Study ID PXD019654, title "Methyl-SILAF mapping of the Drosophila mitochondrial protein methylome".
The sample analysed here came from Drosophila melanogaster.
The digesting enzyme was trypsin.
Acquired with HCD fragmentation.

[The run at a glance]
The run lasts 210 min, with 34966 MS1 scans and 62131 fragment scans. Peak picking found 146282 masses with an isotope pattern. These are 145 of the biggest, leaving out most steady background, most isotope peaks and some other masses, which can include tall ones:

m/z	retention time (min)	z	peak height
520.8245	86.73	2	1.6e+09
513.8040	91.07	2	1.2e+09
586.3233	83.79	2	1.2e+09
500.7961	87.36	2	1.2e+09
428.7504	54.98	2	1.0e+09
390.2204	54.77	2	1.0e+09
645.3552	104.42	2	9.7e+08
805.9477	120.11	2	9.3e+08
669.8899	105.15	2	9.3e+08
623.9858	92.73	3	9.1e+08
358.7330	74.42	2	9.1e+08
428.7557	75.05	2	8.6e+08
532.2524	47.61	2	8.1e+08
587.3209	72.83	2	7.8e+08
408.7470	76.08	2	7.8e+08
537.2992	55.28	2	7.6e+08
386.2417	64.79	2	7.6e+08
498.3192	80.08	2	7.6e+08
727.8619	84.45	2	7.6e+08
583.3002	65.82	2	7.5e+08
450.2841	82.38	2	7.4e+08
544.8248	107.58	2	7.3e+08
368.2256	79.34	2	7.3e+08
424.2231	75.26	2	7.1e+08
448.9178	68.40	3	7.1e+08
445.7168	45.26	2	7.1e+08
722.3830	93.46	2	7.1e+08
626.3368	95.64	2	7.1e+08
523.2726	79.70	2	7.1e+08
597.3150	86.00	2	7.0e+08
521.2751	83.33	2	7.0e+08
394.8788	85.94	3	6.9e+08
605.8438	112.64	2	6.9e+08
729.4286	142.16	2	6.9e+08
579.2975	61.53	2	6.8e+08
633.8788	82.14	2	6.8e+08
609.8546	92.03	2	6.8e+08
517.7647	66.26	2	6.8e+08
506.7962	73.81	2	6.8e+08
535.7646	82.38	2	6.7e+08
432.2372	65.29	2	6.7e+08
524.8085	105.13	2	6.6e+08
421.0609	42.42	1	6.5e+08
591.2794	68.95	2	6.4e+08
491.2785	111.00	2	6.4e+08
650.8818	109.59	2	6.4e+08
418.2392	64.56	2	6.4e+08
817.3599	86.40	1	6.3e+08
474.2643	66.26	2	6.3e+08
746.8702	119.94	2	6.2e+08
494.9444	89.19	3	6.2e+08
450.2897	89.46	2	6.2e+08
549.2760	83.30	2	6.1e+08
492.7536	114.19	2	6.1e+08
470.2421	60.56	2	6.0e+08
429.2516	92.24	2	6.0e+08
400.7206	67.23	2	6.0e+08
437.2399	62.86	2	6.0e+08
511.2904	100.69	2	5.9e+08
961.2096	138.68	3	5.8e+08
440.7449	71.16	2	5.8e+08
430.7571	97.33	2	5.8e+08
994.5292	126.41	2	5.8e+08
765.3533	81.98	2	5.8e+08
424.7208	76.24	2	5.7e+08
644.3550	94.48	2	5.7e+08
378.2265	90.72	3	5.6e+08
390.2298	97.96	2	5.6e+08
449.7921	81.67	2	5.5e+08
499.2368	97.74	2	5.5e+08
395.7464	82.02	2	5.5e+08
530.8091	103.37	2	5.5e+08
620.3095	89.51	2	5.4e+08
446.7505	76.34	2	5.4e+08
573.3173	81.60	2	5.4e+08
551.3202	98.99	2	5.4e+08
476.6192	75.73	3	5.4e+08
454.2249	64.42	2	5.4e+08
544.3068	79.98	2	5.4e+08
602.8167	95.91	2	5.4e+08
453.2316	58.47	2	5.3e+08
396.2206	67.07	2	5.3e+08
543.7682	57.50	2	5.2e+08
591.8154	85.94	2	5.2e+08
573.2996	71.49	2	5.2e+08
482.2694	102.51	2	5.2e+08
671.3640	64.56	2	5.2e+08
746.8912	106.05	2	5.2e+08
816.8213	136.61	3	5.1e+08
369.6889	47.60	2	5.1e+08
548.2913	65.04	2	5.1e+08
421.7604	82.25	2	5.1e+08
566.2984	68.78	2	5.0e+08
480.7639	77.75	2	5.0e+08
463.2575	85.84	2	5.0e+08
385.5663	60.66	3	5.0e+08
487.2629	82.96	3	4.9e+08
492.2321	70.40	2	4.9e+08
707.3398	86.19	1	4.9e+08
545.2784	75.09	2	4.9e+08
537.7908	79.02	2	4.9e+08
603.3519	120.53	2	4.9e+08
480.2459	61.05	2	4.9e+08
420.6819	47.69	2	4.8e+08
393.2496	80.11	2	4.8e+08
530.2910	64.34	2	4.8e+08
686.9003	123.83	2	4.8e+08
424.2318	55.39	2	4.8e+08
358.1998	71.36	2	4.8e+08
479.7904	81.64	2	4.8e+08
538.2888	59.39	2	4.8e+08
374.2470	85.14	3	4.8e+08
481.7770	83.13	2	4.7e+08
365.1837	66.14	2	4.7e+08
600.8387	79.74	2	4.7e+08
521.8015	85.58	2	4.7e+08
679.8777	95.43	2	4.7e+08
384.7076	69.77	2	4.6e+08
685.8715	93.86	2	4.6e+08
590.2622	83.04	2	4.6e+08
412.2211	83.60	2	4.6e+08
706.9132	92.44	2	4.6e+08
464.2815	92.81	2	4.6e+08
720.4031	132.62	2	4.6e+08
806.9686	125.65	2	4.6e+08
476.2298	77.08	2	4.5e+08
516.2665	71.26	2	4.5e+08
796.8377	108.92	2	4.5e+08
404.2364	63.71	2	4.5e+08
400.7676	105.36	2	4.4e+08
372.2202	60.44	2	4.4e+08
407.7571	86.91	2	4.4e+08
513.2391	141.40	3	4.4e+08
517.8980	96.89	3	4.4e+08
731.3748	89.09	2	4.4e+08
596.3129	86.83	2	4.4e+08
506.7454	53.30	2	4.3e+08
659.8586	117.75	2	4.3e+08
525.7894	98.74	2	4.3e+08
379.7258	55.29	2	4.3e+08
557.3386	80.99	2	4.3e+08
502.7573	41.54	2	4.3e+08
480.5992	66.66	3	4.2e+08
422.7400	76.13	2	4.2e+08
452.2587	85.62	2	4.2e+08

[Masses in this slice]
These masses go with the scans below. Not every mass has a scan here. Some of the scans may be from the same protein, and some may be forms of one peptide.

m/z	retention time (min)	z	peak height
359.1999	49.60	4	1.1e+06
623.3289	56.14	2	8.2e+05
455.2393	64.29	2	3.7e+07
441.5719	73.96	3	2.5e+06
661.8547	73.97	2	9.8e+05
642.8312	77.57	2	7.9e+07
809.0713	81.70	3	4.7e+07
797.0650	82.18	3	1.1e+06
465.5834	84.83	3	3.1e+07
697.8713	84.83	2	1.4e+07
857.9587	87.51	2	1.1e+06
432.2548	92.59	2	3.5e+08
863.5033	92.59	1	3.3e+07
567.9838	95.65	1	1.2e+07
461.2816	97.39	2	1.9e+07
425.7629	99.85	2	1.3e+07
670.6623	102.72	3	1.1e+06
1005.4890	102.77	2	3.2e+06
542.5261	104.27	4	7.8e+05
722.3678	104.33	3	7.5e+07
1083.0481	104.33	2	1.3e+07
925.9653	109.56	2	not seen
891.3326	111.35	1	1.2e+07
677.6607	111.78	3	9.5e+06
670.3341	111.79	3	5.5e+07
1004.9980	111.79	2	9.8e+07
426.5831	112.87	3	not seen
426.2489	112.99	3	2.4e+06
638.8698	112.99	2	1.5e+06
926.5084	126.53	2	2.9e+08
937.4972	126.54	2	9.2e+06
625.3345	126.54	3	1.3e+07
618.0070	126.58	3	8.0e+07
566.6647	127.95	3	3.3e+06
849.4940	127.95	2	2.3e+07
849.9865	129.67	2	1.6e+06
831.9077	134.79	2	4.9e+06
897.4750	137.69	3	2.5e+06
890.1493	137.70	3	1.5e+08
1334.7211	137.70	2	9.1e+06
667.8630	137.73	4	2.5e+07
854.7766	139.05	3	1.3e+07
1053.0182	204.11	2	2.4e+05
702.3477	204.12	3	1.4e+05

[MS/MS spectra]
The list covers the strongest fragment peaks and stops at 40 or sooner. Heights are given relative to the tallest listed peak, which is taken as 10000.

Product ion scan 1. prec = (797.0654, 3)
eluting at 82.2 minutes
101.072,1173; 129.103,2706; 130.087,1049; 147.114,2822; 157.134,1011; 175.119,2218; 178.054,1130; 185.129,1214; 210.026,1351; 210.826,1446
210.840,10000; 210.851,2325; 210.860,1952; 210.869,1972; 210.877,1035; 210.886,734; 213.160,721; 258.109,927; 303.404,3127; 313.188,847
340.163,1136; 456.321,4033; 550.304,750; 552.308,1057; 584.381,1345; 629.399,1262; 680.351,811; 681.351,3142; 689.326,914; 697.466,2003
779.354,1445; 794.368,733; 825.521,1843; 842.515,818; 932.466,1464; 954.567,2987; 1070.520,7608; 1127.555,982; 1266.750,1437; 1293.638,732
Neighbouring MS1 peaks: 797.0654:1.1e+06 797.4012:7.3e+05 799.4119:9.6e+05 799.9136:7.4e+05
Top candidate: no reliable match

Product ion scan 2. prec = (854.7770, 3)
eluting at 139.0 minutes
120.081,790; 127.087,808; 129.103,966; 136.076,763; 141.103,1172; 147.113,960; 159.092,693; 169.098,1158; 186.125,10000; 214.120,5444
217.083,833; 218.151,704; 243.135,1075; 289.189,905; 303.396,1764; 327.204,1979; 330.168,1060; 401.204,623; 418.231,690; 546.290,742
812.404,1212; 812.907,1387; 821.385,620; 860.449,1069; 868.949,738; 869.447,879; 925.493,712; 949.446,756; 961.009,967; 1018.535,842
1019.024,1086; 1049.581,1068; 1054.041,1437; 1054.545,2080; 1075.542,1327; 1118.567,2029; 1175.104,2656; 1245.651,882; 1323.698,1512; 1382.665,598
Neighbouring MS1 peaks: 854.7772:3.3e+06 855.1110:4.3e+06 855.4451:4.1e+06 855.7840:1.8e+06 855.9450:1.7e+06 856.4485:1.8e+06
Top candidate: NVLEADALLGAIDGISQSQVQEAAK and a sodium ion in place of a proton (+21.982 Da), position not fixed by the fragments
Conf.: probable
Fragment ions: 129.10 -> y1-H2O | 147.11 -> y1 | 186.13 -> a2 | 214.12 -> b2 | 218.15 -> y2 | 243.14 -> int LE | 289.19 -> y3 | 327.20 -> b3 | 401.20 -> y4-NH3 | 418.23 -> y4 | 546.29 -> y5 | 812.40 -> y16++ | 812.91 -> y16++ M+1 | 860.45 -> y8 | 868.95 -> y17++ | 869.45 -> y17++ M+1 | 925.49 -> y18++ | 961.01 -> y19++ | 1054.04 -> y21++ | 1054.55 -> y21++ M+1 | 1075.54 -> y10 | 1118.57 -> y22++ | 1175.10 -> y23++ | 1245.65 -> y12 | 1382.67 -> y13

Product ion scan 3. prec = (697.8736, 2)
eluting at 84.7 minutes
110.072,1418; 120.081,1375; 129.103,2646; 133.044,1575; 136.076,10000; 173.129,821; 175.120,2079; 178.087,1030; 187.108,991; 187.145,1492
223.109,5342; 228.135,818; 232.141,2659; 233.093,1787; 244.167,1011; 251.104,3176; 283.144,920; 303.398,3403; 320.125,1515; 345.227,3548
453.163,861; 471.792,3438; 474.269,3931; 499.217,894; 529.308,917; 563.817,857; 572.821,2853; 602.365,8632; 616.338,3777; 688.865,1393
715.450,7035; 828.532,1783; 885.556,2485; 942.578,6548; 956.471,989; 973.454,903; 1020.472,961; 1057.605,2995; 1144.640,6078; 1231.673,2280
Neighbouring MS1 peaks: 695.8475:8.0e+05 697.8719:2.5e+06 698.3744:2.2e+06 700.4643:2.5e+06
Top candidate: YSSDGGLIKEIGR
Conf.: secure
Fragment ions: 136.08 -> Y immonium | 175.12 -> y1 | 223.11 -> a2 | 228.14 -> int GGL | 232.14 -> y2 | 233.09 -> b2-H2O | 251.10 -> b2 | 320.13 -> b3-H2O | 345.23 -> y3 | 453.16 -> b4 | 471.79 -> y9++ | 474.27 -> y4 | 529.31 -> y10++ | 563.82 -> y11-H2O++ | 572.82 -> y11++ | 602.37 -> y5 | 616.34 -> y12++ | 688.87 -> prec-H2O++ | 715.45 -> y6 | 828.53 -> y7 | 885.56 -> y8 | 942.58 -> y9 | 1057.61 -> y10 | 1144.64 -> y11 | 1231.67 -> y12

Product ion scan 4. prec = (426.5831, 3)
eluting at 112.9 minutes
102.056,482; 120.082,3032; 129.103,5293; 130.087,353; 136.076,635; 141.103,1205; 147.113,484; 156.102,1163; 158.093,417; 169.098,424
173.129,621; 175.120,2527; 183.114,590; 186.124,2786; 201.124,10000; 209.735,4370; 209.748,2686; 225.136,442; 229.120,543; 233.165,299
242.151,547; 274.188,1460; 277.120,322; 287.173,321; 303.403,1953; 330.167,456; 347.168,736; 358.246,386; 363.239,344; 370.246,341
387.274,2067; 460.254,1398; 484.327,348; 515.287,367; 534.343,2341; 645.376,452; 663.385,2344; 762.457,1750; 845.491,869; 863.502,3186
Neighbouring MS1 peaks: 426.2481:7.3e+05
Top candidate: DIGKTVEFLVR isolated at M+1
Conf.: secure
Fragment ions: 102.06 -> E immonium | 120.08 -> F immonium | 158.09 -> y1-NH3 | 175.12 -> y1 | 186.12 -> int GK | 201.12 -> a2 | 229.12 -> b2 | 274.19 -> y2 | 277.12 -> int EF | 287.17 -> int GKT | 330.17 -> int TVE | 370.25 -> y3-NH3 | 387.27 -> y3 | 515.29 -> b5 | 534.34 -> y4 | 645.38 -> y5-H2O | 663.39 -> y5 | 762.46 -> y6 | 845.49 -> y7-H2O | 863.50 -> y7

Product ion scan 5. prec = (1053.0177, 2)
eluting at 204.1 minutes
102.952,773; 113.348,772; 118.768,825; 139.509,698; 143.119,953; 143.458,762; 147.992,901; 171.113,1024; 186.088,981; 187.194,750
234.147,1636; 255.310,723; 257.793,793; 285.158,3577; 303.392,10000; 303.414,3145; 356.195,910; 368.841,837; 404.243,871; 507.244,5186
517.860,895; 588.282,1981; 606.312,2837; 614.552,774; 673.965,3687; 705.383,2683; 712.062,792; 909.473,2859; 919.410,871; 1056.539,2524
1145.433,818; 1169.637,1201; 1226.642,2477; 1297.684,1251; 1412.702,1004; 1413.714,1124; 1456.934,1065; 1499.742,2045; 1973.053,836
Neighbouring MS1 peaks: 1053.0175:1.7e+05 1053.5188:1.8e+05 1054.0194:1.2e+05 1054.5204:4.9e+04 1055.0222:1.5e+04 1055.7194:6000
Top candidate: AVNASYSDAGLFGFVVSADSK
Conf.: secure
Fragment ions: 143.12 -> a2 | 171.11 -> b2 | 186.09 -> int NA | 234.15 -> y2 | 285.16 -> b3 | 356.20 -> b4 | 507.24 -> y5 | 588.28 -> b6-H2O | 606.31 -> y6 | 705.38 -> y7 | 909.47 -> y9 | 1056.54 -> y10 | 1169.64 -> y11 | 1226.64 -> y12 | 1297.68 -> y13 | 1412.70 -> y14 | 1413.71 -> y14 M+1 | 1499.74 -> b15

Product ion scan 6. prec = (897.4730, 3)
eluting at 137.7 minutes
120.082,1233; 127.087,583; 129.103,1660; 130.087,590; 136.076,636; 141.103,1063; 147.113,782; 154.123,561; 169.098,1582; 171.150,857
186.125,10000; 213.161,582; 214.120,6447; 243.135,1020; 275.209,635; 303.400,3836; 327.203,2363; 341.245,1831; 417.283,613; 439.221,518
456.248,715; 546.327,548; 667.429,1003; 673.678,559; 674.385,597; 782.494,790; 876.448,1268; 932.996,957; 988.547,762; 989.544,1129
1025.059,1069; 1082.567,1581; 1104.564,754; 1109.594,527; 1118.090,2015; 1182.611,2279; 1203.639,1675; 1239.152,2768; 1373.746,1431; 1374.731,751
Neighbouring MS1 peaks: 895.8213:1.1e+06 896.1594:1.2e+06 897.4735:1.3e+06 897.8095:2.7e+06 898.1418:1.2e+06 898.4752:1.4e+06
Against scan 2, the neutral mass is about 128.09 Da heavier. Recurring here: scan 2's b2, b3 and y1. Shifted by that mass: scan 2's y3 to 417.28 (y4 here), y4 to 546.33 (y5 here), y5 to 674.39 (y6 here), y8 to 988.55 (y9 here), y10 to 1203.64 (y11 here).
Top candidate: NVLEADALLGAIDGISQSQVQEAAKK with a sodium ion in place of a proton (+21.982 Da) (unlocalised)
Conf.: probable
Fragment ions: 129.10 -> y1-H2O | 130.09 -> y1-NH3 | 147.11 -> y1 | 186.13 -> a2 | 213.16 -> int VL | 214.12 -> b2 | 243.14 -> int LE | 275.21 -> y2 | 327.20 -> b3 | 417.28 -> y4 | 439.22 -> b4-NH3 | 456.25 -> b4 | 546.33 -> y5 | 674.39 -> y6 | 876.45 -> y17++ | 933.00 -> y18++ | 988.55 -> y9 | 989.54 -> y19++ | 1025.06 -> y20++ | 1082.57 -> y21++ | 1118.09 -> y22++ | 1182.61 -> y23++ | 1203.64 -> y11 | 1239.15 -> y24++ | 1373.75 -> y13

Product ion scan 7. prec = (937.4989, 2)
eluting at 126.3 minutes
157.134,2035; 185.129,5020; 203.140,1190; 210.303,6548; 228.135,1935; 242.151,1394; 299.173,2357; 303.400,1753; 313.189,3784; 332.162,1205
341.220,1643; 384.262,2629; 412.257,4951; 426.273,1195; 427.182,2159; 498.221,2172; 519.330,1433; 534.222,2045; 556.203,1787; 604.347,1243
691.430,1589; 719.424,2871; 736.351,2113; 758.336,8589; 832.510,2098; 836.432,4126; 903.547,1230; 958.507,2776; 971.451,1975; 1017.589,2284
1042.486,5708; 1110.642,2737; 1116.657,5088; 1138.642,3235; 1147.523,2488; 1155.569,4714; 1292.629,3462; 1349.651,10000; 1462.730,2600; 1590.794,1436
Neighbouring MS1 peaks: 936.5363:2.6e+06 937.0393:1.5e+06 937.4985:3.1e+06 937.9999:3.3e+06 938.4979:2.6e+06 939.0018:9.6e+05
Top candidate: LAVGAIGHLANVPYASDLA + a sodium ion in place of a proton (+21.982 Da) (site open)
Conf.: probable
Fragment ions: 157.13 -> a2 | 185.13 -> b2 | 203.14 -> y2 | 228.14 -> int AVG | 242.15 -> int GAI | 299.17 -> int LAN | 332.16 -> int PYA | 341.22 -> b4 | 384.26 -> a5 | 412.26 -> b5 | 427.18 -> y4 | 498.22 -> y5 | 556.20 -> int PYASD(+21.98) | 691.43 -> a8 | 719.42 -> b8 | 758.34 -> y7 | 832.51 -> b9 | 836.43 -> b17++ | 903.55 -> b10 | 971.45 -> y9 | 1017.59 -> b11 | 1042.49 -> y10 | 1116.66 -> b12 | 1155.57 -> y11 | 1292.63 -> y12 | 1349.65 -> y13 | 1462.73 -> y14 | 1590.79 -> y16

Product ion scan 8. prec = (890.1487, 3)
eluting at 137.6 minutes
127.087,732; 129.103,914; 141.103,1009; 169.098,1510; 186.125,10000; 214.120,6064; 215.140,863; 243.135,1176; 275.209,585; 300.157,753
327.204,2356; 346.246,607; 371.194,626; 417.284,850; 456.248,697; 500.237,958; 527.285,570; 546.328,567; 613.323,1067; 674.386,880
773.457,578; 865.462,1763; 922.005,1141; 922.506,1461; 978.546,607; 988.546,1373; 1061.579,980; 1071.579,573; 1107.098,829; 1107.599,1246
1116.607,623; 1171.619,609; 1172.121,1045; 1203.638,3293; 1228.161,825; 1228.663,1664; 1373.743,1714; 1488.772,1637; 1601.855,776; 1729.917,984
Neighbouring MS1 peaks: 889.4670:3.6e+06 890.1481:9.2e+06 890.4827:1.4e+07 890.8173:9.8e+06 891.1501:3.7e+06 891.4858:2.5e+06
Compared with scan 6, the neutral mass is about 21.97 Da lighter. Shared peaks include that scan's b4, y2, y4, y5, y6, y9, y11 and y13. Shifted by that mass, divided by the ion's charge: that scan's y17++ to 865.46, y18++ to 922.01, y19++ to 978.55, y21++ to 1071.58, y22++ to 1107.10.
Top candidate: NVLEADALLGAIDGISQSQVQEAAKK
Conf.: secure
Fragment ions: 129.10 -> y1-H2O | 186.13 -> a2 | 214.12 -> b2 | 215.14 -> int LE-CO | 243.14 -> int LE | 275.21 -> y2 | 300.16 -> int DAL | 327.20 -> b3 | 346.25 -> y3 | 371.19 -> int ADAL | 417.28 -> y4 | 456.25 -> b4 | 527.29 -> b5 | 546.33 -> y5 | 674.39 -> y6 | 773.46 -> y7 | 865.46 -> y17++ | 922.01 -> y18++ | 922.51 -> y18++ M+1 | 978.55 -> y19++ | 988.55 -> y9 | 1071.58 -> y21++ | 1107.10 -> y22++ | 1107.60 -> y22++ M+1 | 1116.61 -> y10 | 1171.62 -> y23++ | 1172.12 -> y23++ M+1 | 1203.64 -> y11 | 1228.16 -> y24++ | 1228.66 -> y24++ M+1 | 1373.74 -> y13 | 1488.77 -> y14 | 1601.86 -> y15 | 1729.92 -> y17

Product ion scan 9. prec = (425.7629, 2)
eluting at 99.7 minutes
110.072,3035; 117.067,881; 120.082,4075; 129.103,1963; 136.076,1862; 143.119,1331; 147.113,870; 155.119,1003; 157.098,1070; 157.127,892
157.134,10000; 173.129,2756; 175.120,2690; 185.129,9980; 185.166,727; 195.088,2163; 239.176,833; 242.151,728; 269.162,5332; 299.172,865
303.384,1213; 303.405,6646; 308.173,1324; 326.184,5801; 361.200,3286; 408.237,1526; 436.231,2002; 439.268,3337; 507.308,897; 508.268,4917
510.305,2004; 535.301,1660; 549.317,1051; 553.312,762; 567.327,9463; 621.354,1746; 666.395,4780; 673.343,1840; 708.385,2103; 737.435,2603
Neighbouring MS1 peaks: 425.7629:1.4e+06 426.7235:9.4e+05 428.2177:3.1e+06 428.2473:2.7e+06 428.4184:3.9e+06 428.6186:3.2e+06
Against scan 7, this peptide measures about 1023.47 Da lighter. The peaks in common include scan 7's b2. Shifted by that mass: scan 7's y12 to 269.16 (y2 here), y13 to 326.18 (y3 here), y14 to 439.27 (y4 here), y16 to 567.33 (y6 here).
Top candidate: LAVGAIGHL
Conf.: secure
Fragment ions: 110.07 -> H immonium | 129.10 -> int VG-CO | 157.10 -> int VG | 157.13 -> a2 | 185.13 -> b2 | 195.09 -> int GH | 242.15 -> int GAI | 269.16 -> y2 | 299.17 -> int AVGA | 308.17 -> y3-H2O | 326.18 -> y3 | 439.27 -> y4 | 510.31 -> y5 | 567.33 -> y6 | 666.40 -> y7 | 737.44 -> y8

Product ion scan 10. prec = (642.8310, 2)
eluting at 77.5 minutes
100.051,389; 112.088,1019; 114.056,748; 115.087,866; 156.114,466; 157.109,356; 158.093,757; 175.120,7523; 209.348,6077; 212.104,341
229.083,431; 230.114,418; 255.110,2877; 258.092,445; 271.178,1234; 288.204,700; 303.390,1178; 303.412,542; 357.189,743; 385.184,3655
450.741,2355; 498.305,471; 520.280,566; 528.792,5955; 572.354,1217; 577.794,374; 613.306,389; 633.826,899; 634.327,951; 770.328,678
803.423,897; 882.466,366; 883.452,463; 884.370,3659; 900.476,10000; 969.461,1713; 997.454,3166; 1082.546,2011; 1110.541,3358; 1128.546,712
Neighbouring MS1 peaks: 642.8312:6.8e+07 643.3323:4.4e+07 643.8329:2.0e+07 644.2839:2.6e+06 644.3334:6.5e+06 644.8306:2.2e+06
Top candidate: (+42.01)-ADRPC(+57.02)AGNILR
Conf.: secure
Fragment ions: 112.09 -> R-NH3 immonium | 114.06 -> b1 | 157.11 -> y1-H2O | 158.09 -> y1-NH3 | 175.12 -> y1 | 229.08 -> b2 | 258.09 -> int PC(+57.02) | 271.18 -> y2-NH3 | 288.20 -> y2 | 357.19 -> a3 | 385.18 -> b3 | 450.74 -> y8++ | 498.31 -> y4-NH3 | 520.28 -> y9-NH3++ | 528.79 -> y9++ | 572.35 -> y5 | 577.79 -> y10-NH3++ | 633.83 -> prec-H2O++ | 634.33 -> prec-H2O++ M+1 | 770.33 -> b7 | 803.42 -> y7 | 883.45 -> y8-NH3 | 884.37 -> b8 | 900.48 -> y8 | 969.46 -> a9 | 997.45 -> b9 | 1082.55 -> a10 | 1110.54 -> b10

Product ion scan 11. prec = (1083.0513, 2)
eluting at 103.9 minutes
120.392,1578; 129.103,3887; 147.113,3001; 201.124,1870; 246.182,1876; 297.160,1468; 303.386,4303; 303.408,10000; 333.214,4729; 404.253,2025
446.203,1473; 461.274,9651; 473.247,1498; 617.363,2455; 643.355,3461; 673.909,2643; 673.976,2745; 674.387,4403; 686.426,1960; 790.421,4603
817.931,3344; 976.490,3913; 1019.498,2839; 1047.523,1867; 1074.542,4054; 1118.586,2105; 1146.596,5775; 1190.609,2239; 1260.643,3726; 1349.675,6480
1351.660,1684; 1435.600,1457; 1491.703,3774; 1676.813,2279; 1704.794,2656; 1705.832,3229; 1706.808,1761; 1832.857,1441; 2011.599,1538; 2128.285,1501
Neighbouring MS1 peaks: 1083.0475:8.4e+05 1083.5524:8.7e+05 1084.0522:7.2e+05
Top candidate: RGTSAGLFGEAVNC(+57.02)AGGVGASVK
Conf.: secure
Fragment ions: 129.10 -> y1-H2O | 147.11 -> y1 | 246.18 -> y2 | 333.21 -> y3 | 404.25 -> y4 | 461.27 -> y5 | 473.25 -> b5 | 617.36 -> y7 | 643.36 -> b7 | 674.39 -> y8 | 790.42 -> b8 | 976.49 -> b10 | 1019.50 -> y11 | 1047.52 -> b11 | 1074.54 -> prec-NH3++ | 1146.60 -> b12 | 1260.64 -> b13 | 1491.70 -> b15 | 1832.86 -> b20

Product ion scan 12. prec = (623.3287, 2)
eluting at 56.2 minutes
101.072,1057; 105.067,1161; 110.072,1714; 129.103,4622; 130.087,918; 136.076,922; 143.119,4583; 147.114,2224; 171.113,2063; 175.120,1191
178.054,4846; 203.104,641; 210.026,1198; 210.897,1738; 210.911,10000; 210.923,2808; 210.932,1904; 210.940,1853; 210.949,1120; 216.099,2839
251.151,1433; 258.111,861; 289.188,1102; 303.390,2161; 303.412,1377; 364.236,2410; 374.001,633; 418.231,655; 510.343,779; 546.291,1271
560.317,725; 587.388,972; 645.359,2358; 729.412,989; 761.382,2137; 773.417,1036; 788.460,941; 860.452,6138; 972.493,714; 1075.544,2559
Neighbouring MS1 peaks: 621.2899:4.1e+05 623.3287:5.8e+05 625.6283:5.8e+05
Against scan 2, the neutral mass is about 1316.67 Da lighter. The peaks in common include that scan's y1, y3, y4, y5, y8 and y10.
Top candidate: GISQSQVQEAAK
Conf.: secure
Fragment ions: 101.07 -> Q immonium | 129.10 -> y1-H2O | 130.09 -> y1-NH3 | 143.12 -> a2 | 147.11 -> y1 | 171.11 -> b2 | 289.19 -> y3 | 418.23 -> y4 | 546.29 -> y5 | 645.36 -> y6 | 773.42 -> y7 | 860.45 -> y8 | 1075.54 -> y10

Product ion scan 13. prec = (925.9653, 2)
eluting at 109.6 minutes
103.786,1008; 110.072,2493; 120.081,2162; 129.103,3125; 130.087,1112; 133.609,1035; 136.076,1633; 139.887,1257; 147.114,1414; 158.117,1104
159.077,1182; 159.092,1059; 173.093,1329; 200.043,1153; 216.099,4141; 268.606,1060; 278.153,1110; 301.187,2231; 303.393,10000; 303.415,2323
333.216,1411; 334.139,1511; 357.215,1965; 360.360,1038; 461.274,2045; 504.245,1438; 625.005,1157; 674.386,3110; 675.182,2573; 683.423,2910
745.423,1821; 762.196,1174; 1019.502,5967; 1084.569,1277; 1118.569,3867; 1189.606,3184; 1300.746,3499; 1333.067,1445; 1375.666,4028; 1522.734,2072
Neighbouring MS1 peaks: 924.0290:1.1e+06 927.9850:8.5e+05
Compared with scan 11, this peptide measures about 314.17 Da lighter. The peaks in common include scan 11's y1, y3, y5, y8 and y11. Moved by the same mass: scan 11's b5 to 159.08 (b2 here).
Top candidate: SAGLFGEAVNC(+57.02)AGGVGASVK
Conf.: secure
Fragment ions: 120.08 -> F immonium | 129.10 -> y1-H2O | 130.09 -> y1-NH3 | 147.11 -> y1 | 159.08 -> b2 | 216.10 -> b3 | 333.22 -> y3 | 334.14 -> int FGE | 461.27 -> y5 | 674.39 -> y8 | 745.42 -> y9 | 1019.50 -> y11 | 1118.57 -> y12 | 1189.61 -> y13 | 1375.67 -> y15 | 1522.73 -> y16

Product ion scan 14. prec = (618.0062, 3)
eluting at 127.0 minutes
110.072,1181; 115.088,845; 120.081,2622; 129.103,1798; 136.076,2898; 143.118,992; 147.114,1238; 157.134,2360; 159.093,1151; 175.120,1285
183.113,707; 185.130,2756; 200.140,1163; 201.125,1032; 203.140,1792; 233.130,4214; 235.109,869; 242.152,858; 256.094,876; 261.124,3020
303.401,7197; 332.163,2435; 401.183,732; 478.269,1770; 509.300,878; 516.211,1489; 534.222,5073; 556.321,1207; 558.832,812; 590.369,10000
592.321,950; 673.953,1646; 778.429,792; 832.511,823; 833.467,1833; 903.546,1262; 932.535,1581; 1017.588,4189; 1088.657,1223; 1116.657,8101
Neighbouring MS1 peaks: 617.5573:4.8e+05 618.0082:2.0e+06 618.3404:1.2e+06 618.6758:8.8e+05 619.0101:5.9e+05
Compared with scan 7, the neutral mass is about 21.99 Da lighter. Shared peaks include scan 7's b2, b9, b10, b11, b12 and y2.
Top candidate: LAVGAIGHLANVPYASDLA
Conf.: probable
Fragment ions: 110.07 -> H immonium | 136.08 -> Y immonium | 157.13 -> a2 | 185.13 -> b2 | 203.14 -> y2 | 242.15 -> int GAI | 332.16 -> int PYA | 509.30 -> b11++ | 534.22 -> int PYASD | 558.83 -> b12++ | 832.51 -> b9 | 903.55 -> b10 | 1017.59 -> b11 | 1088.66 -> a12 | 1116.66 -> b12

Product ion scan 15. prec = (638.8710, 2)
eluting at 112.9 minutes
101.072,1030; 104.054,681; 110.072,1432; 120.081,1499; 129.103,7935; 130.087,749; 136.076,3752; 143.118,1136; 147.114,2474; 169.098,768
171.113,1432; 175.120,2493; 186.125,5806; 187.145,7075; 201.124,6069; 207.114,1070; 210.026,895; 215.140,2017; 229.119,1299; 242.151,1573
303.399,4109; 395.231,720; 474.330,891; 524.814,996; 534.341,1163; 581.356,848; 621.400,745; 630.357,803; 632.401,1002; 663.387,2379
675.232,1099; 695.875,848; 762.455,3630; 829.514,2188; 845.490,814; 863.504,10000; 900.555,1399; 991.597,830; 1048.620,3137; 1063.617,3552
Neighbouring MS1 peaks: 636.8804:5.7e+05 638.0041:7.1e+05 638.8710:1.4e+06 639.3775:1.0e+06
Top candidate: DIGKTVEFLVR
Conf.: secure
Fragment ions: 120.08 -> F immonium | 175.12 -> y1 | 201.12 -> a2 | 229.12 -> b2 | 524.81 -> y9++ | 534.34 -> y4 | 581.36 -> y10++ | 630.36 -> prec-NH3++ | 663.39 -> y5 | 762.46 -> y6 | 845.49 -> y7-H2O | 863.50 -> y7 | 991.60 -> y8 | 1048.62 -> y9
Further peaks fit a co-eluting peptide: TIYAGNAILTLK, 2+, precursor 639.38. Ions: 147.11 -> y1 | 215.14 -> b2 | 474.33 -> y4 | 829.51 -> y8 | 900.56 -> y9 | 1063.62 -> y10

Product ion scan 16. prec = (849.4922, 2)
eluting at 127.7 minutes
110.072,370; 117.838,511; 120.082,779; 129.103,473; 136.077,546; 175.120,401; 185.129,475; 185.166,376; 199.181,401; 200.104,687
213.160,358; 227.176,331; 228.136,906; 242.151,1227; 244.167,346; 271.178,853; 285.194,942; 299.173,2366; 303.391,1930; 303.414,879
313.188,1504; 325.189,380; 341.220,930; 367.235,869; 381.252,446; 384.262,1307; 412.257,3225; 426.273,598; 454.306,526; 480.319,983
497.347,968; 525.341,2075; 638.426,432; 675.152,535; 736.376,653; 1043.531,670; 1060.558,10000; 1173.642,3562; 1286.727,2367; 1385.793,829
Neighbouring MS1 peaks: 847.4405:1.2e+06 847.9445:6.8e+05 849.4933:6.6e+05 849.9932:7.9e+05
Top candidate: IAGAVILPNLGGIYNGR
Conf.: secure
Fragment ions: 136.08 -> Y immonium | 175.12 -> y1 | 185.13 -> b2 | 185.17 -> int VI-CO | 199.18 -> int IL-CO | 200.10 -> int AGA | 213.16 -> int VI | 227.18 -> int IL | 228.14 -> int NL | 242.15 -> b3 | 285.19 -> a4 | 299.17 -> int AGAV | 313.19 -> b4 | 325.19 -> int LPN | 341.22 -> int GAVI | 384.26 -> a5 | 412.26 -> b5 | 497.35 -> a6 | 525.34 -> b6 | 638.43 -> b7 | 736.38 -> y7 | 1043.53 -> y10-NH3 | 1060.56 -> y10 | 1173.64 -> y11 | 1286.73 -> y12 | 1385.79 -> y13

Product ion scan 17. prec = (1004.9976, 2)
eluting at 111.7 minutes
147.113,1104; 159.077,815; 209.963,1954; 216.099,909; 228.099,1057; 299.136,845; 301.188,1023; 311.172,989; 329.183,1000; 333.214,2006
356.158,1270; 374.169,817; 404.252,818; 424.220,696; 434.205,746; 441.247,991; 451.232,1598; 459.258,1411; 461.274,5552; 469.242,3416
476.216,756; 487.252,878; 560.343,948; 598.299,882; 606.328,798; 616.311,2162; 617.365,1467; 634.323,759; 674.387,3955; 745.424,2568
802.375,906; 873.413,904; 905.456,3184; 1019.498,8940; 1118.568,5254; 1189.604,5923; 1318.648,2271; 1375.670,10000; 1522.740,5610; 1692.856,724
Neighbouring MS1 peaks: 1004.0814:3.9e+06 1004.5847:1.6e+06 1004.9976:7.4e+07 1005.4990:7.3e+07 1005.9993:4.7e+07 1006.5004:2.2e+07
Compared with scan 11, this peptide measures about 156.11 Da lighter. The peaks in common include that scan's y1, y3, y4, y5, y7, y8 and y11. Shifted by that mass: scan 11's b7 to 487.25 (b6 here), b8 to 634.32 (b7 here).
Top candidate: GTSAGLFGEAVNC(+57.02)AGGVGASVK
Conf.: secure
Fragment ions: 147.11 -> y1 | 159.08 -> b2 | 216.10 -> int SAG | 228.10 -> b3-H2O | 299.14 -> b4-H2O | 329.18 -> int SAGL | 333.21 -> y3 | 356.16 -> b5-H2O | 374.17 -> b5 | 404.25 -> y4 | 459.26 -> a6 | 461.27 -> y5 | 469.24 -> b6-H2O | 487.25 -> b6 | 560.34 -> y6 | 606.33 -> a7 | 616.31 -> b7-H2O | 617.37 -> y7 | 634.32 -> b7 | 674.39 -> y8 | 745.42 -> y9 | 802.38 -> b9-H2O | 873.41 -> b10-H2O | 905.46 -> y10 | 1019.50 -> y11 | 1118.57 -> y12 | 1189.60 -> y13 | 1318.65 -> y14 | 1375.67 -> y15 | 1522.74 -> y16 | 1692.86 -> y18

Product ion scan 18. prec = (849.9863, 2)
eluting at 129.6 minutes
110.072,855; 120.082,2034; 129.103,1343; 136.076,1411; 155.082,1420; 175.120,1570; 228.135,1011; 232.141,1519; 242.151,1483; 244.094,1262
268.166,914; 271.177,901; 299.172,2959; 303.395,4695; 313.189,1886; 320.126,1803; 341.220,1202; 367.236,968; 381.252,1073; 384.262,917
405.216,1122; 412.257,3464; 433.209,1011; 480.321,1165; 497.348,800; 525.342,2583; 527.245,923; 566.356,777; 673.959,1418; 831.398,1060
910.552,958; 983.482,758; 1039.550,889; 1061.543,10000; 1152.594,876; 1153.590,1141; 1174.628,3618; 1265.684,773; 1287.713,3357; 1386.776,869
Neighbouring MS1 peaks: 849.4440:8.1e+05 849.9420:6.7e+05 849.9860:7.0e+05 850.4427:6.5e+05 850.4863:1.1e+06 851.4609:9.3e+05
Against scan 16, the neutral mass is about 0.99 Da heavier. Shared peaks include that scan's b3, b4, b5, b6 and y1. Shifted by that mass: that scan's y10 to 1061.54, y11 to 1174.63, y12 to 1287.71, y13 to 1386.78.
Top candidate: IAGAVILPNLGGIYN(+0.98)GR
Conf.: favoured
Other possibilities: IAGAVILPN(+0.98)LGGIYNGR, outside chance
The doubt is over which residue is modified.
Fragment ions (first sequence): 136.08 -> Y immonium | 175.12 -> y1 | 228.14 -> int NL | 232.14 -> y2 | 242.15 -> b3 | 299.17 -> int AGAV | 313.19 -> b4 | 341.22 -> int GAVI | 384.26 -> a5 | 412.26 -> b5 | 497.35 -> a6 | 525.34 -> b6 | 1061.54 -> y10 | 1174.63 -> y11 | 1287.71 -> y12 | 1386.78 -> y13

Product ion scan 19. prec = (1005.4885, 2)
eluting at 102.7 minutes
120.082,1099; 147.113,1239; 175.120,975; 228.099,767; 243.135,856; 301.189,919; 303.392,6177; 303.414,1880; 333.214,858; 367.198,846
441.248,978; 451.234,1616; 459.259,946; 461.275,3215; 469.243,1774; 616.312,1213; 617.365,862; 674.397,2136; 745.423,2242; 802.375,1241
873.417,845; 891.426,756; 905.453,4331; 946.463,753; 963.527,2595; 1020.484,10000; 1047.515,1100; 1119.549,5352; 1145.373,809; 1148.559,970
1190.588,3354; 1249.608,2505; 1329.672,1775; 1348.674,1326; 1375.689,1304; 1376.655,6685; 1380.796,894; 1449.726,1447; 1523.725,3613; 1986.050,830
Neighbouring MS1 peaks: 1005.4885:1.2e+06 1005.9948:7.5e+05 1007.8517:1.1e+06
Relative to scan 17, the neutral mass is about 0.98 Da heavier. The peaks in common include that scan's y1, y3, y5, y7, y9 and y10. Shifted by that mass: scan 17's y11 to 1020.48, y12 to 1119.55, y13 to 1190.59, y15 to 1376.66, y16 to 1523.73.
Top candidate: GTSAGLFGEAVN(+0.98)C(+57.02)AGGVGASVK
Conf.: secure
Fragment ions: 120.08 -> F immonium | 147.11 -> y1 | 228.10 -> b3-H2O | 333.21 -> y3 | 461.28 -> y5 | 469.24 -> b6-H2O | 616.31 -> b7-H2O | 617.37 -> y7 | 745.42 -> y9 | 802.38 -> b9-H2O | 873.42 -> b10-H2O | 891.43 -> b10 | 905.45 -> y10 | 1020.48 -> y11 | 1119.55 -> y12 | 1190.59 -> y13 | 1376.66 -> y15 | 1523.73 -> y16

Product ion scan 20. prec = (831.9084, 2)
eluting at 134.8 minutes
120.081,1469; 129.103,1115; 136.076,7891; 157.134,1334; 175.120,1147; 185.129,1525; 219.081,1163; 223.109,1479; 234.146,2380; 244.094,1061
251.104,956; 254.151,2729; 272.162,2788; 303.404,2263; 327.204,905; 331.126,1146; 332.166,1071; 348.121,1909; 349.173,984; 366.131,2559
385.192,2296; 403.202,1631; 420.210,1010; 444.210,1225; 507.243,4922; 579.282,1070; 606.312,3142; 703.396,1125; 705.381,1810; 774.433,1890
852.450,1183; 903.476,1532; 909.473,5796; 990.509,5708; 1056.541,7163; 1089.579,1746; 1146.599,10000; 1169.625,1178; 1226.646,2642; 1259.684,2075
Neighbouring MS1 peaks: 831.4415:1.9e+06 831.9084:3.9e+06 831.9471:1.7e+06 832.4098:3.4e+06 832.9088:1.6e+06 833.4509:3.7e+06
Relative to scan 5, the neutral mass is about 442.22 Da lighter. Recurring here: that scan's y2, y5, y6, y7, y9, y10, y11 and y12.
Top candidate: YSDAGLFGFVVSADSK
Conf.: secure
Fragment ions: 120.08 -> F immonium | 129.10 -> y1-H2O | 136.08 -> Y immonium | 223.11 -> a2 | 234.15 -> y2 | 244.09 -> int DAG | 251.10 -> b2 | 331.13 -> int SDAG | 348.12 -> b3-H2O | 349.17 -> y3 | 366.13 -> b3 | 420.21 -> y4 | 507.24 -> y5 | 606.31 -> y6 | 705.38 -> y7 | 852.45 -> y8 | 909.47 -> y9 | 1056.54 -> y10 | 1169.63 -> y11 | 1226.65 -> y12

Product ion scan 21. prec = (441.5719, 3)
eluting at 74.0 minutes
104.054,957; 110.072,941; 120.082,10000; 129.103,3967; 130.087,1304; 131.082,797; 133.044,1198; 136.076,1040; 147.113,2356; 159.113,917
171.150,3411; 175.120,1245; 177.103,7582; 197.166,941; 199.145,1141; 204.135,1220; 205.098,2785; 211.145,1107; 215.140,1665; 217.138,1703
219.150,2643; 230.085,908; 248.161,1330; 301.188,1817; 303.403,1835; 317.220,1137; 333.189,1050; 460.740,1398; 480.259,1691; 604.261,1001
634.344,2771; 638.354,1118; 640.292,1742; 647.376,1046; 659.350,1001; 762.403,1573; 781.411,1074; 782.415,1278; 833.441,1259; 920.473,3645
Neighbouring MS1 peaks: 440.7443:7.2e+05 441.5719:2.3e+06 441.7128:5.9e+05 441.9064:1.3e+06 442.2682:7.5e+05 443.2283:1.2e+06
Top candidate: GFVVSADSKDIGK
Conf.: secure
Fragment ions: 120.08 -> F immonium | 129.10 -> y1-H2O | 130.09 -> y1-NH3 | 147.11 -> y1 | 159.11 -> y3++ | 171.15 -> int VV-CO | 177.10 -> a2 | 199.15 -> int VV | 204.14 -> y2 | 205.10 -> b2 | 317.22 -> y3 | 460.74 -> y9++ | 647.38 -> y6 | 762.40 -> y7 | 833.44 -> y8 | 920.47 -> y9

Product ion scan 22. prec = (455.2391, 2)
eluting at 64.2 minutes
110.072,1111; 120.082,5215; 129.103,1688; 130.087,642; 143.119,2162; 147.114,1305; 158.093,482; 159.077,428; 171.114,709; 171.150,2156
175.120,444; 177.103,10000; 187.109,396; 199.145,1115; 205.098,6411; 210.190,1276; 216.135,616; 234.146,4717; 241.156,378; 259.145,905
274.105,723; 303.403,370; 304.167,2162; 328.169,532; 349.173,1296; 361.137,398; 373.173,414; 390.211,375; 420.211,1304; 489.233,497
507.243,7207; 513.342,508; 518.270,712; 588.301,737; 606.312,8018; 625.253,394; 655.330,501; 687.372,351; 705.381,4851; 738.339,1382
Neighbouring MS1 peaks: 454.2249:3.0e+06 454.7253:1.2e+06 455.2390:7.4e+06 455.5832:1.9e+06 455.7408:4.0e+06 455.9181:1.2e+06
Compared with scan 21, this peptide measures about 413.23 Da lighter. The peaks in common include that scan's b2 and y1. Moved by the same mass: scan 21's y6 to 234.15 (y2 here), y7 to 349.17 (y3 here), y8 to 420.21 (y4 here), y9 to 507.24 (y5 here).
Top candidate: GFVVSADSK
Conf.: secure
Fragment ions: 120.08 -> F immonium | 129.10 -> y1-H2O | 130.09 -> y1-NH3 | 147.11 -> y1 | 159.08 -> int SA | 171.15 -> int VV-CO | 177.10 -> a2 | 187.11 -> int VS | 199.15 -> int VV | 205.10 -> b2 | 216.14 -> y2-H2O | 234.15 -> y2 | 274.11 -> int SAD | 304.17 -> b3 | 349.17 -> y3 | 361.14 -> int SADS | 373.17 -> int VSAD | 420.21 -> y4 | 489.23 -> y5-H2O | 507.24 -> y5 | 588.30 -> y6-H2O | 606.31 -> y6 | 687.37 -> y7-H2O | 705.38 -> y7

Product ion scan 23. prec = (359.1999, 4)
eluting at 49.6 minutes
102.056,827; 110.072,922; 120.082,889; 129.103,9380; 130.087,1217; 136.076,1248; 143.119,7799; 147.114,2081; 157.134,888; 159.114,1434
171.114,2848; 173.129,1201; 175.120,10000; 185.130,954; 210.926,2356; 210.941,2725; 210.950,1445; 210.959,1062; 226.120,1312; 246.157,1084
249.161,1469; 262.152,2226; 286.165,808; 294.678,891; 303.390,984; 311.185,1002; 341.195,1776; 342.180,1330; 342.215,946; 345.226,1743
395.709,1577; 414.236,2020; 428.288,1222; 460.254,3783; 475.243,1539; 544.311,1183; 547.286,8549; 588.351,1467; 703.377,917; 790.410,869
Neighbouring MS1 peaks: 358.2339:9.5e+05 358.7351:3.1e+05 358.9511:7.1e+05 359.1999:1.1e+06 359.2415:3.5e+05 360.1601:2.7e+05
Top candidate: GLKSASVSDKDVAR isolated at M+1
Conf.: secure
Fragment ions: 143.12 -> a2 | 171.11 -> b2 | 175.12 -> y1 | 246.16 -> y2 | 286.17 -> y5-NH3++ | 294.68 -> y5++ | 345.23 -> y3 | 395.71 -> y7++ | 414.24 -> int KDVA | 460.25 -> y4 | 544.31 -> b6 | 588.35 -> y5 | 703.38 -> y6 | 790.41 -> y7

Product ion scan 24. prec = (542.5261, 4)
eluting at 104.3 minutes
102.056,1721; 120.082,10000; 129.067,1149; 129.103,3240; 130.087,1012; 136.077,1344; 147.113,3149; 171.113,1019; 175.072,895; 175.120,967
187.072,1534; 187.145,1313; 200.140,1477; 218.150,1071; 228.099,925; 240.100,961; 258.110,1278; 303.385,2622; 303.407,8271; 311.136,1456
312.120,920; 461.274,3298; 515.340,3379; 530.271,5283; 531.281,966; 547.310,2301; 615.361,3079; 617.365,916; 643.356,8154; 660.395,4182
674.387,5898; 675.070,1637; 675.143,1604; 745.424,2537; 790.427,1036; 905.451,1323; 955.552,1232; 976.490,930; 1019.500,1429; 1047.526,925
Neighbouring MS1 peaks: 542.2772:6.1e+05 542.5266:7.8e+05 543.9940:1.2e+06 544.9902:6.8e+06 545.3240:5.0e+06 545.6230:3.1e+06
Top candidate: RGTSAGLFGEAVNC(+57.02)AGGVGASVK isolated at M+2
Conf.: probable
Other possibilities: RGTSAGLFGEAVN(+0.98)C(+57.02)AGGVGASVK isolated at M+1, outside chance
Deamidation and a 13C precursor both add about 1 Da.
Fragment ions (first sequence): 102.06 -> E immonium | 120.08 -> F immonium | 129.07 -> int AG | 129.10 -> y1-H2O | 130.09 -> y1-NH3 | 147.11 -> y1 | 171.11 -> int GL | 187.07 -> int GE | 240.10 -> int GEA-H2O | 258.11 -> int GEA | 461.27 -> y5 | 530.27 -> b6 | 615.36 -> a7 | 617.37 -> y7 | 643.36 -> b7 | 674.39 -> y8 | 745.42 -> y9 | 790.43 -> b8 | 905.45 -> y10 | 976.49 -> b10 | 1019.50 -> y11 | 1047.53 -> b11

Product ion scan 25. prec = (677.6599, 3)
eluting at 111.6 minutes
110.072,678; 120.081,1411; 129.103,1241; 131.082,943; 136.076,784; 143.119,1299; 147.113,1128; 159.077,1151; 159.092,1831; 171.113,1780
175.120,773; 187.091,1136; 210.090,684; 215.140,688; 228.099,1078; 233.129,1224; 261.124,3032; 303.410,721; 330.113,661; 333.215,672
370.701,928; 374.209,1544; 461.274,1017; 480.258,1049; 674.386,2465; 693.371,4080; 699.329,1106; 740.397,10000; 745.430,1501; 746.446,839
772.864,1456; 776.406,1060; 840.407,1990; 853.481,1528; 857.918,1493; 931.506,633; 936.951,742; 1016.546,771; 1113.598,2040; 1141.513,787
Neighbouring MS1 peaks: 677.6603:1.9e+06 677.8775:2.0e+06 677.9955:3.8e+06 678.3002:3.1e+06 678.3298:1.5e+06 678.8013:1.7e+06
Top candidate: GTSAGLFGEAVNC(+57.02)AGGVGASVK, carrying a sodium ion in place of a proton (+21.982 Da) at an undetermined site
Conf.: uncertain
Fragment ions: 120.08 -> F immonium | 129.10 -> y1-H2O | 131.08 -> a2 | 147.11 -> y1 | 159.08 -> b2 | 228.10 -> b3-H2O | 333.22 -> y3 | 461.27 -> y5 | 674.39 -> y8 | 699.33 -> y15++ | 745.43 -> y9 | 772.86 -> y16++ | 857.92 -> y18++ | 936.95 -> y20++

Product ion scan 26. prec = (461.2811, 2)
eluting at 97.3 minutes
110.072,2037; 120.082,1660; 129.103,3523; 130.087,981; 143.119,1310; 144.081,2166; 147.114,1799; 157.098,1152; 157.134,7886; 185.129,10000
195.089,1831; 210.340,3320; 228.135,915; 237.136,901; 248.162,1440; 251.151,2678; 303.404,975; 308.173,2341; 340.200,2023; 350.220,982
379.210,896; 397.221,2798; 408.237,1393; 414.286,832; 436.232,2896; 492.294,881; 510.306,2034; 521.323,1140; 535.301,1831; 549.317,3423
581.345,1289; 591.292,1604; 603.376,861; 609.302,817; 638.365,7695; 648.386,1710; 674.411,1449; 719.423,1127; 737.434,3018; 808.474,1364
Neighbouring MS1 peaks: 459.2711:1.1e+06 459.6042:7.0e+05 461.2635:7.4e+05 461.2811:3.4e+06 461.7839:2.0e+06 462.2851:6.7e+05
Compared with scan 9, the neutral mass is about 71.04 Da heavier. The peaks in common include that scan's b2. Moved by the same mass: that scan's y2 to 340.20 (y3 here), y3 to 397.22 (y4 here), y4 to 510.31 (y5 here), y5 to 581.35 (y6 here), y6 to 638.37 (y7 here).
Top candidate: LAVGAIGHLA
Conf.: secure
Fragment ions: 110.07 -> H immonium | 129.10 -> int VG-CO | 157.10 -> int VG | 157.13 -> a2 | 185.13 -> b2 | 195.09 -> int GH | 228.14 -> int AVG | 251.15 -> int HL | 308.17 -> int IGH | 340.20 -> y3 | 379.21 -> y4-H2O | 397.22 -> y4 | 510.31 -> y5 | 581.35 -> y6 | 638.37 -> y7 | 719.42 -> b8 | 737.43 -> y8 | 808.47 -> y9

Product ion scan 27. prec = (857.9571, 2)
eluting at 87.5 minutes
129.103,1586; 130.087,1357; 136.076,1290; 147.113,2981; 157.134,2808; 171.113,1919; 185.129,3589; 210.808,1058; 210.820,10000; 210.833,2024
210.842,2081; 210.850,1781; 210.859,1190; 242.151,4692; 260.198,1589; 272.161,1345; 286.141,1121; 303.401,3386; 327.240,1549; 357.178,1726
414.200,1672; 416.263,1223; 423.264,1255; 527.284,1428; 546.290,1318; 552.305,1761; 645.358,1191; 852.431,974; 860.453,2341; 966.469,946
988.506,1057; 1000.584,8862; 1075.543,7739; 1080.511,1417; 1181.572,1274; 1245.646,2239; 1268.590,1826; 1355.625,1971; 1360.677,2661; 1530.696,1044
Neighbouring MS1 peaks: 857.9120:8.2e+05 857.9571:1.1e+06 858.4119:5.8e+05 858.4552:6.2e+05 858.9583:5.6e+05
Against scan 12, this peptide measures about 469.26 Da heavier. The peaks in common include scan 12's y1, y5, y6, y8 and y10.
Top candidate: LGAIDGISQSQVQEAAK
Conf.: secure
Fragment ions: 129.10 -> y1-H2O | 130.09 -> y1-NH3 | 147.11 -> y1 | 171.11 -> b2 | 242.15 -> b3 | 272.16 -> y3-NH3 | 286.14 -> int IDG | 357.18 -> int VQE | 527.28 -> b6 | 546.29 -> y5 | 645.36 -> y6 | 860.45 -> y8 | 988.51 -> y9 | 1075.54 -> y10 | 1245.65 -> y12 | 1360.68 -> y13

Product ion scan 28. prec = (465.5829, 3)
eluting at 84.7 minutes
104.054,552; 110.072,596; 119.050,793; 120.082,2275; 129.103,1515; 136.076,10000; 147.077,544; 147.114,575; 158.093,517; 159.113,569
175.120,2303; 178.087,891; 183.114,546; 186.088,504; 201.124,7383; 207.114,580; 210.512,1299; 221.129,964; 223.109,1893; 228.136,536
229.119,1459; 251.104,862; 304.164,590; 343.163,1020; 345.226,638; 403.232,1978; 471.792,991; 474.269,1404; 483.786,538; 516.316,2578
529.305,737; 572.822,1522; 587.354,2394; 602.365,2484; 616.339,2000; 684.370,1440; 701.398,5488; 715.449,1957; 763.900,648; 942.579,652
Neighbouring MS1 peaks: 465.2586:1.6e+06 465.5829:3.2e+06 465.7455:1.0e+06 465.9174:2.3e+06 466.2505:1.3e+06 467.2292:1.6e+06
Same neutral mass as scan 3, in a different charge state and at about the same time. Recurring here: scan 3's y4, y5, y6, y9, y9++, y10++, y11++ and y12++.
Top candidate: YSSDGGLIKEIGR
Conf.: secure
Fragment ions: 136.08 -> Y immonium | 158.09 -> y1-NH3 | 175.12 -> y1 | 223.11 -> a2 | 228.14 -> int GGL | 251.10 -> b2 | 343.16 -> int DGGL | 345.23 -> y3 | 471.79 -> y9++ | 474.27 -> y4 | 529.31 -> y10++ | 572.82 -> y11++ | 602.37 -> y5 | 616.34 -> y12++ | 715.45 -> y6 | 942.58 -> y9

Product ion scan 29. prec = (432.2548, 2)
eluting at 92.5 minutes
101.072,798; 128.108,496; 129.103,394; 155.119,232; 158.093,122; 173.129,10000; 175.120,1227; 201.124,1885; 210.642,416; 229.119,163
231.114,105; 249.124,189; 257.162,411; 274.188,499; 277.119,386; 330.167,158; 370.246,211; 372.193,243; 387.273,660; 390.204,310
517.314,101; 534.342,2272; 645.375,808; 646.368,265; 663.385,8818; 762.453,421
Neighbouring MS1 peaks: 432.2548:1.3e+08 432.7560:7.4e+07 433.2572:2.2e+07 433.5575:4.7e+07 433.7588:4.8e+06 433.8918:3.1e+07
Compared with scan 15, the neutral mass is about 413.23 Da lighter. Recurring here: scan 15's y1, y4, y5 and y6.
Top candidate: TVEFLVR
Conf.: secure
Fragment ions: 158.09 -> y1-NH3 | 173.13 -> a2 | 175.12 -> y1 | 201.12 -> b2 | 229.12 -> int VE | 249.12 -> int EF-CO | 257.16 -> y2-NH3 | 274.19 -> y2 | 277.12 -> int EF | 330.17 -> b3 | 370.25 -> y3-NH3 | 372.19 -> int EFL-H2O | 387.27 -> y3 | 390.20 -> int EFL | 517.31 -> y4-NH3 | 534.34 -> y4 | 645.38 -> y5-H2O | 663.39 -> y5 | 762.45 -> y6

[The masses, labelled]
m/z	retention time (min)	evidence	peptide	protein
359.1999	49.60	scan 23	GLKSASVSDKDVAR isolated at M+1	UQCR-C2
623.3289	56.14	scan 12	GISQSQVQEAAK	UQCR-C2
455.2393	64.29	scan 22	GFVVSADSK	UQCR-C2
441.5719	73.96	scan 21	GFVVSADSKDIGK	UQCR-C2
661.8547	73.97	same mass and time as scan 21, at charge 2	GFVVSADSKDIGK	UQCR-C2
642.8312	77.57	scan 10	(+42.01)-ADRPC(+57.02)AGNILR	Tspo
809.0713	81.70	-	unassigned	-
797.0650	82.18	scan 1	unassigned	-
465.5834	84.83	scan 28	YSSDGGLIKEIGR	UQCR-C2
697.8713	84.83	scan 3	YSSDGGLIKEIGR	UQCR-C2
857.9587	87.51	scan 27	LGAIDGISQSQVQEAAK	UQCR-C2
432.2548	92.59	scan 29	TVEFLVR	UQCR-C2
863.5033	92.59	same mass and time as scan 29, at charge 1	TVEFLVR	UQCR-C2
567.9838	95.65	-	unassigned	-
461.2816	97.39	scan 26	LAVGAIGHLA	UQCR-C2
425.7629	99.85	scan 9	LAVGAIGHL	UQCR-C2
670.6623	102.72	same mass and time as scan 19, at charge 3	GTSAGLFGEAVN(+0.98)C(+57.02)AGGVGASVK	UQCR-C2
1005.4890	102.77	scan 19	GTSAGLFGEAVN(+0.98)C(+57.02)AGGVGASVK	UQCR-C2
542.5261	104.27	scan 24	RGTSAGLFGEAVNC(+57.02)AGGVGASVK isolated at M+2	UQCR-C2
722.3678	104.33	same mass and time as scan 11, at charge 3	RGTSAGLFGEAVNC(+57.02)AGGVGASVK	UQCR-C2
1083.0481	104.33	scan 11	RGTSAGLFGEAVNC(+57.02)AGGVGASVK	UQCR-C2
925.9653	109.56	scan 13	SAGLFGEAVNC(+57.02)AGGVGASVK	UQCR-C2
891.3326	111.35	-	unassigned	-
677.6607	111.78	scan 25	GTSAGLFGEAVNC(+57.02)AGGVGASVK, carrying a sodium ion in place of a proton (+21.982 Da) at an undetermined site (only a guess)	UQCR-C2, if the peptide is right
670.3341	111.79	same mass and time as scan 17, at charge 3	GTSAGLFGEAVNC(+57.02)AGGVGASVK	UQCR-C2
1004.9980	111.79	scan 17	GTSAGLFGEAVNC(+57.02)AGGVGASVK	UQCR-C2
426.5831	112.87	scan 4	DIGKTVEFLVR isolated at M+1	UQCR-C2
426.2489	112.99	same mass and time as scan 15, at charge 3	DIGKTVEFLVR	UQCR-C2
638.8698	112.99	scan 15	DIGKTVEFLVR	UQCR-C2
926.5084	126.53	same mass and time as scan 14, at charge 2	LAVGAIGHLANVPYASDLA	UQCR-C2
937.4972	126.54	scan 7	LAVGAIGHLANVPYASDLA, carrying a sodium ion in place of a proton (+21.982 Da) at an undetermined site	UQCR-C2
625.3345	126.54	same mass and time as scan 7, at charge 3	LAVGAIGHLANVPYASDLA plus a sodium ion in place of a proton (+21.982 Da), site not determined	UQCR-C2
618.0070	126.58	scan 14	LAVGAIGHLANVPYASDLA	UQCR-C2
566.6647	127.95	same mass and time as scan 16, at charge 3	IAGAVILPNLGGIYNGR	Tspo
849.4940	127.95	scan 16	IAGAVILPNLGGIYNGR	Tspo
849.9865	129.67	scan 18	IAGAVILPNLGGIYN(+0.98)GR (site uncertain)	Tspo
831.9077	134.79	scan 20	YSDAGLFGFVVSADSK	UQCR-C2
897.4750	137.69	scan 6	NVLEADALLGAIDGISQSQVQEAAKK with a sodium ion in place of a proton (+21.982 Da) (unlocalised)	UQCR-C2
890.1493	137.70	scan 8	NVLEADALLGAIDGISQSQVQEAAKK	UQCR-C2
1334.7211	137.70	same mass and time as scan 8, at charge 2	NVLEADALLGAIDGISQSQVQEAAKK	UQCR-C2
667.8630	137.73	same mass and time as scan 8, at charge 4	NVLEADALLGAIDGISQSQVQEAAKK	UQCR-C2
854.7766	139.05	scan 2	NVLEADALLGAIDGISQSQVQEAAK + a sodium ion in place of a proton (+21.982 Da) (site open)	UQCR-C2
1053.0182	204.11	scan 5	AVNASYSDAGLFGFVVSADSK	UQCR-C2
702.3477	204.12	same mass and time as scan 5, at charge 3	AVNASYSDAGLFGFVVSADSK	UQCR-C2

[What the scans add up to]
- Scans 2, 3, 4, 5, 6, 7, 8, 9, 11, 12, 13, 14, 15, 17, 19, 20, 21, 22, 23, 24, 26, 27, 28 and 29: 18 peptides of AT02348p (UQCR-C2, Q9VV75). These scans cover residues 291-359, 372-384, 391-416 and 422-440 of its 440 residues. Scan 25 may belong here too.
- Scans 10, 16 and 18: 2 peptides of GH02075p (Tspo, Q9VPR1). These scans cover residues 2-29 of its 185 residues.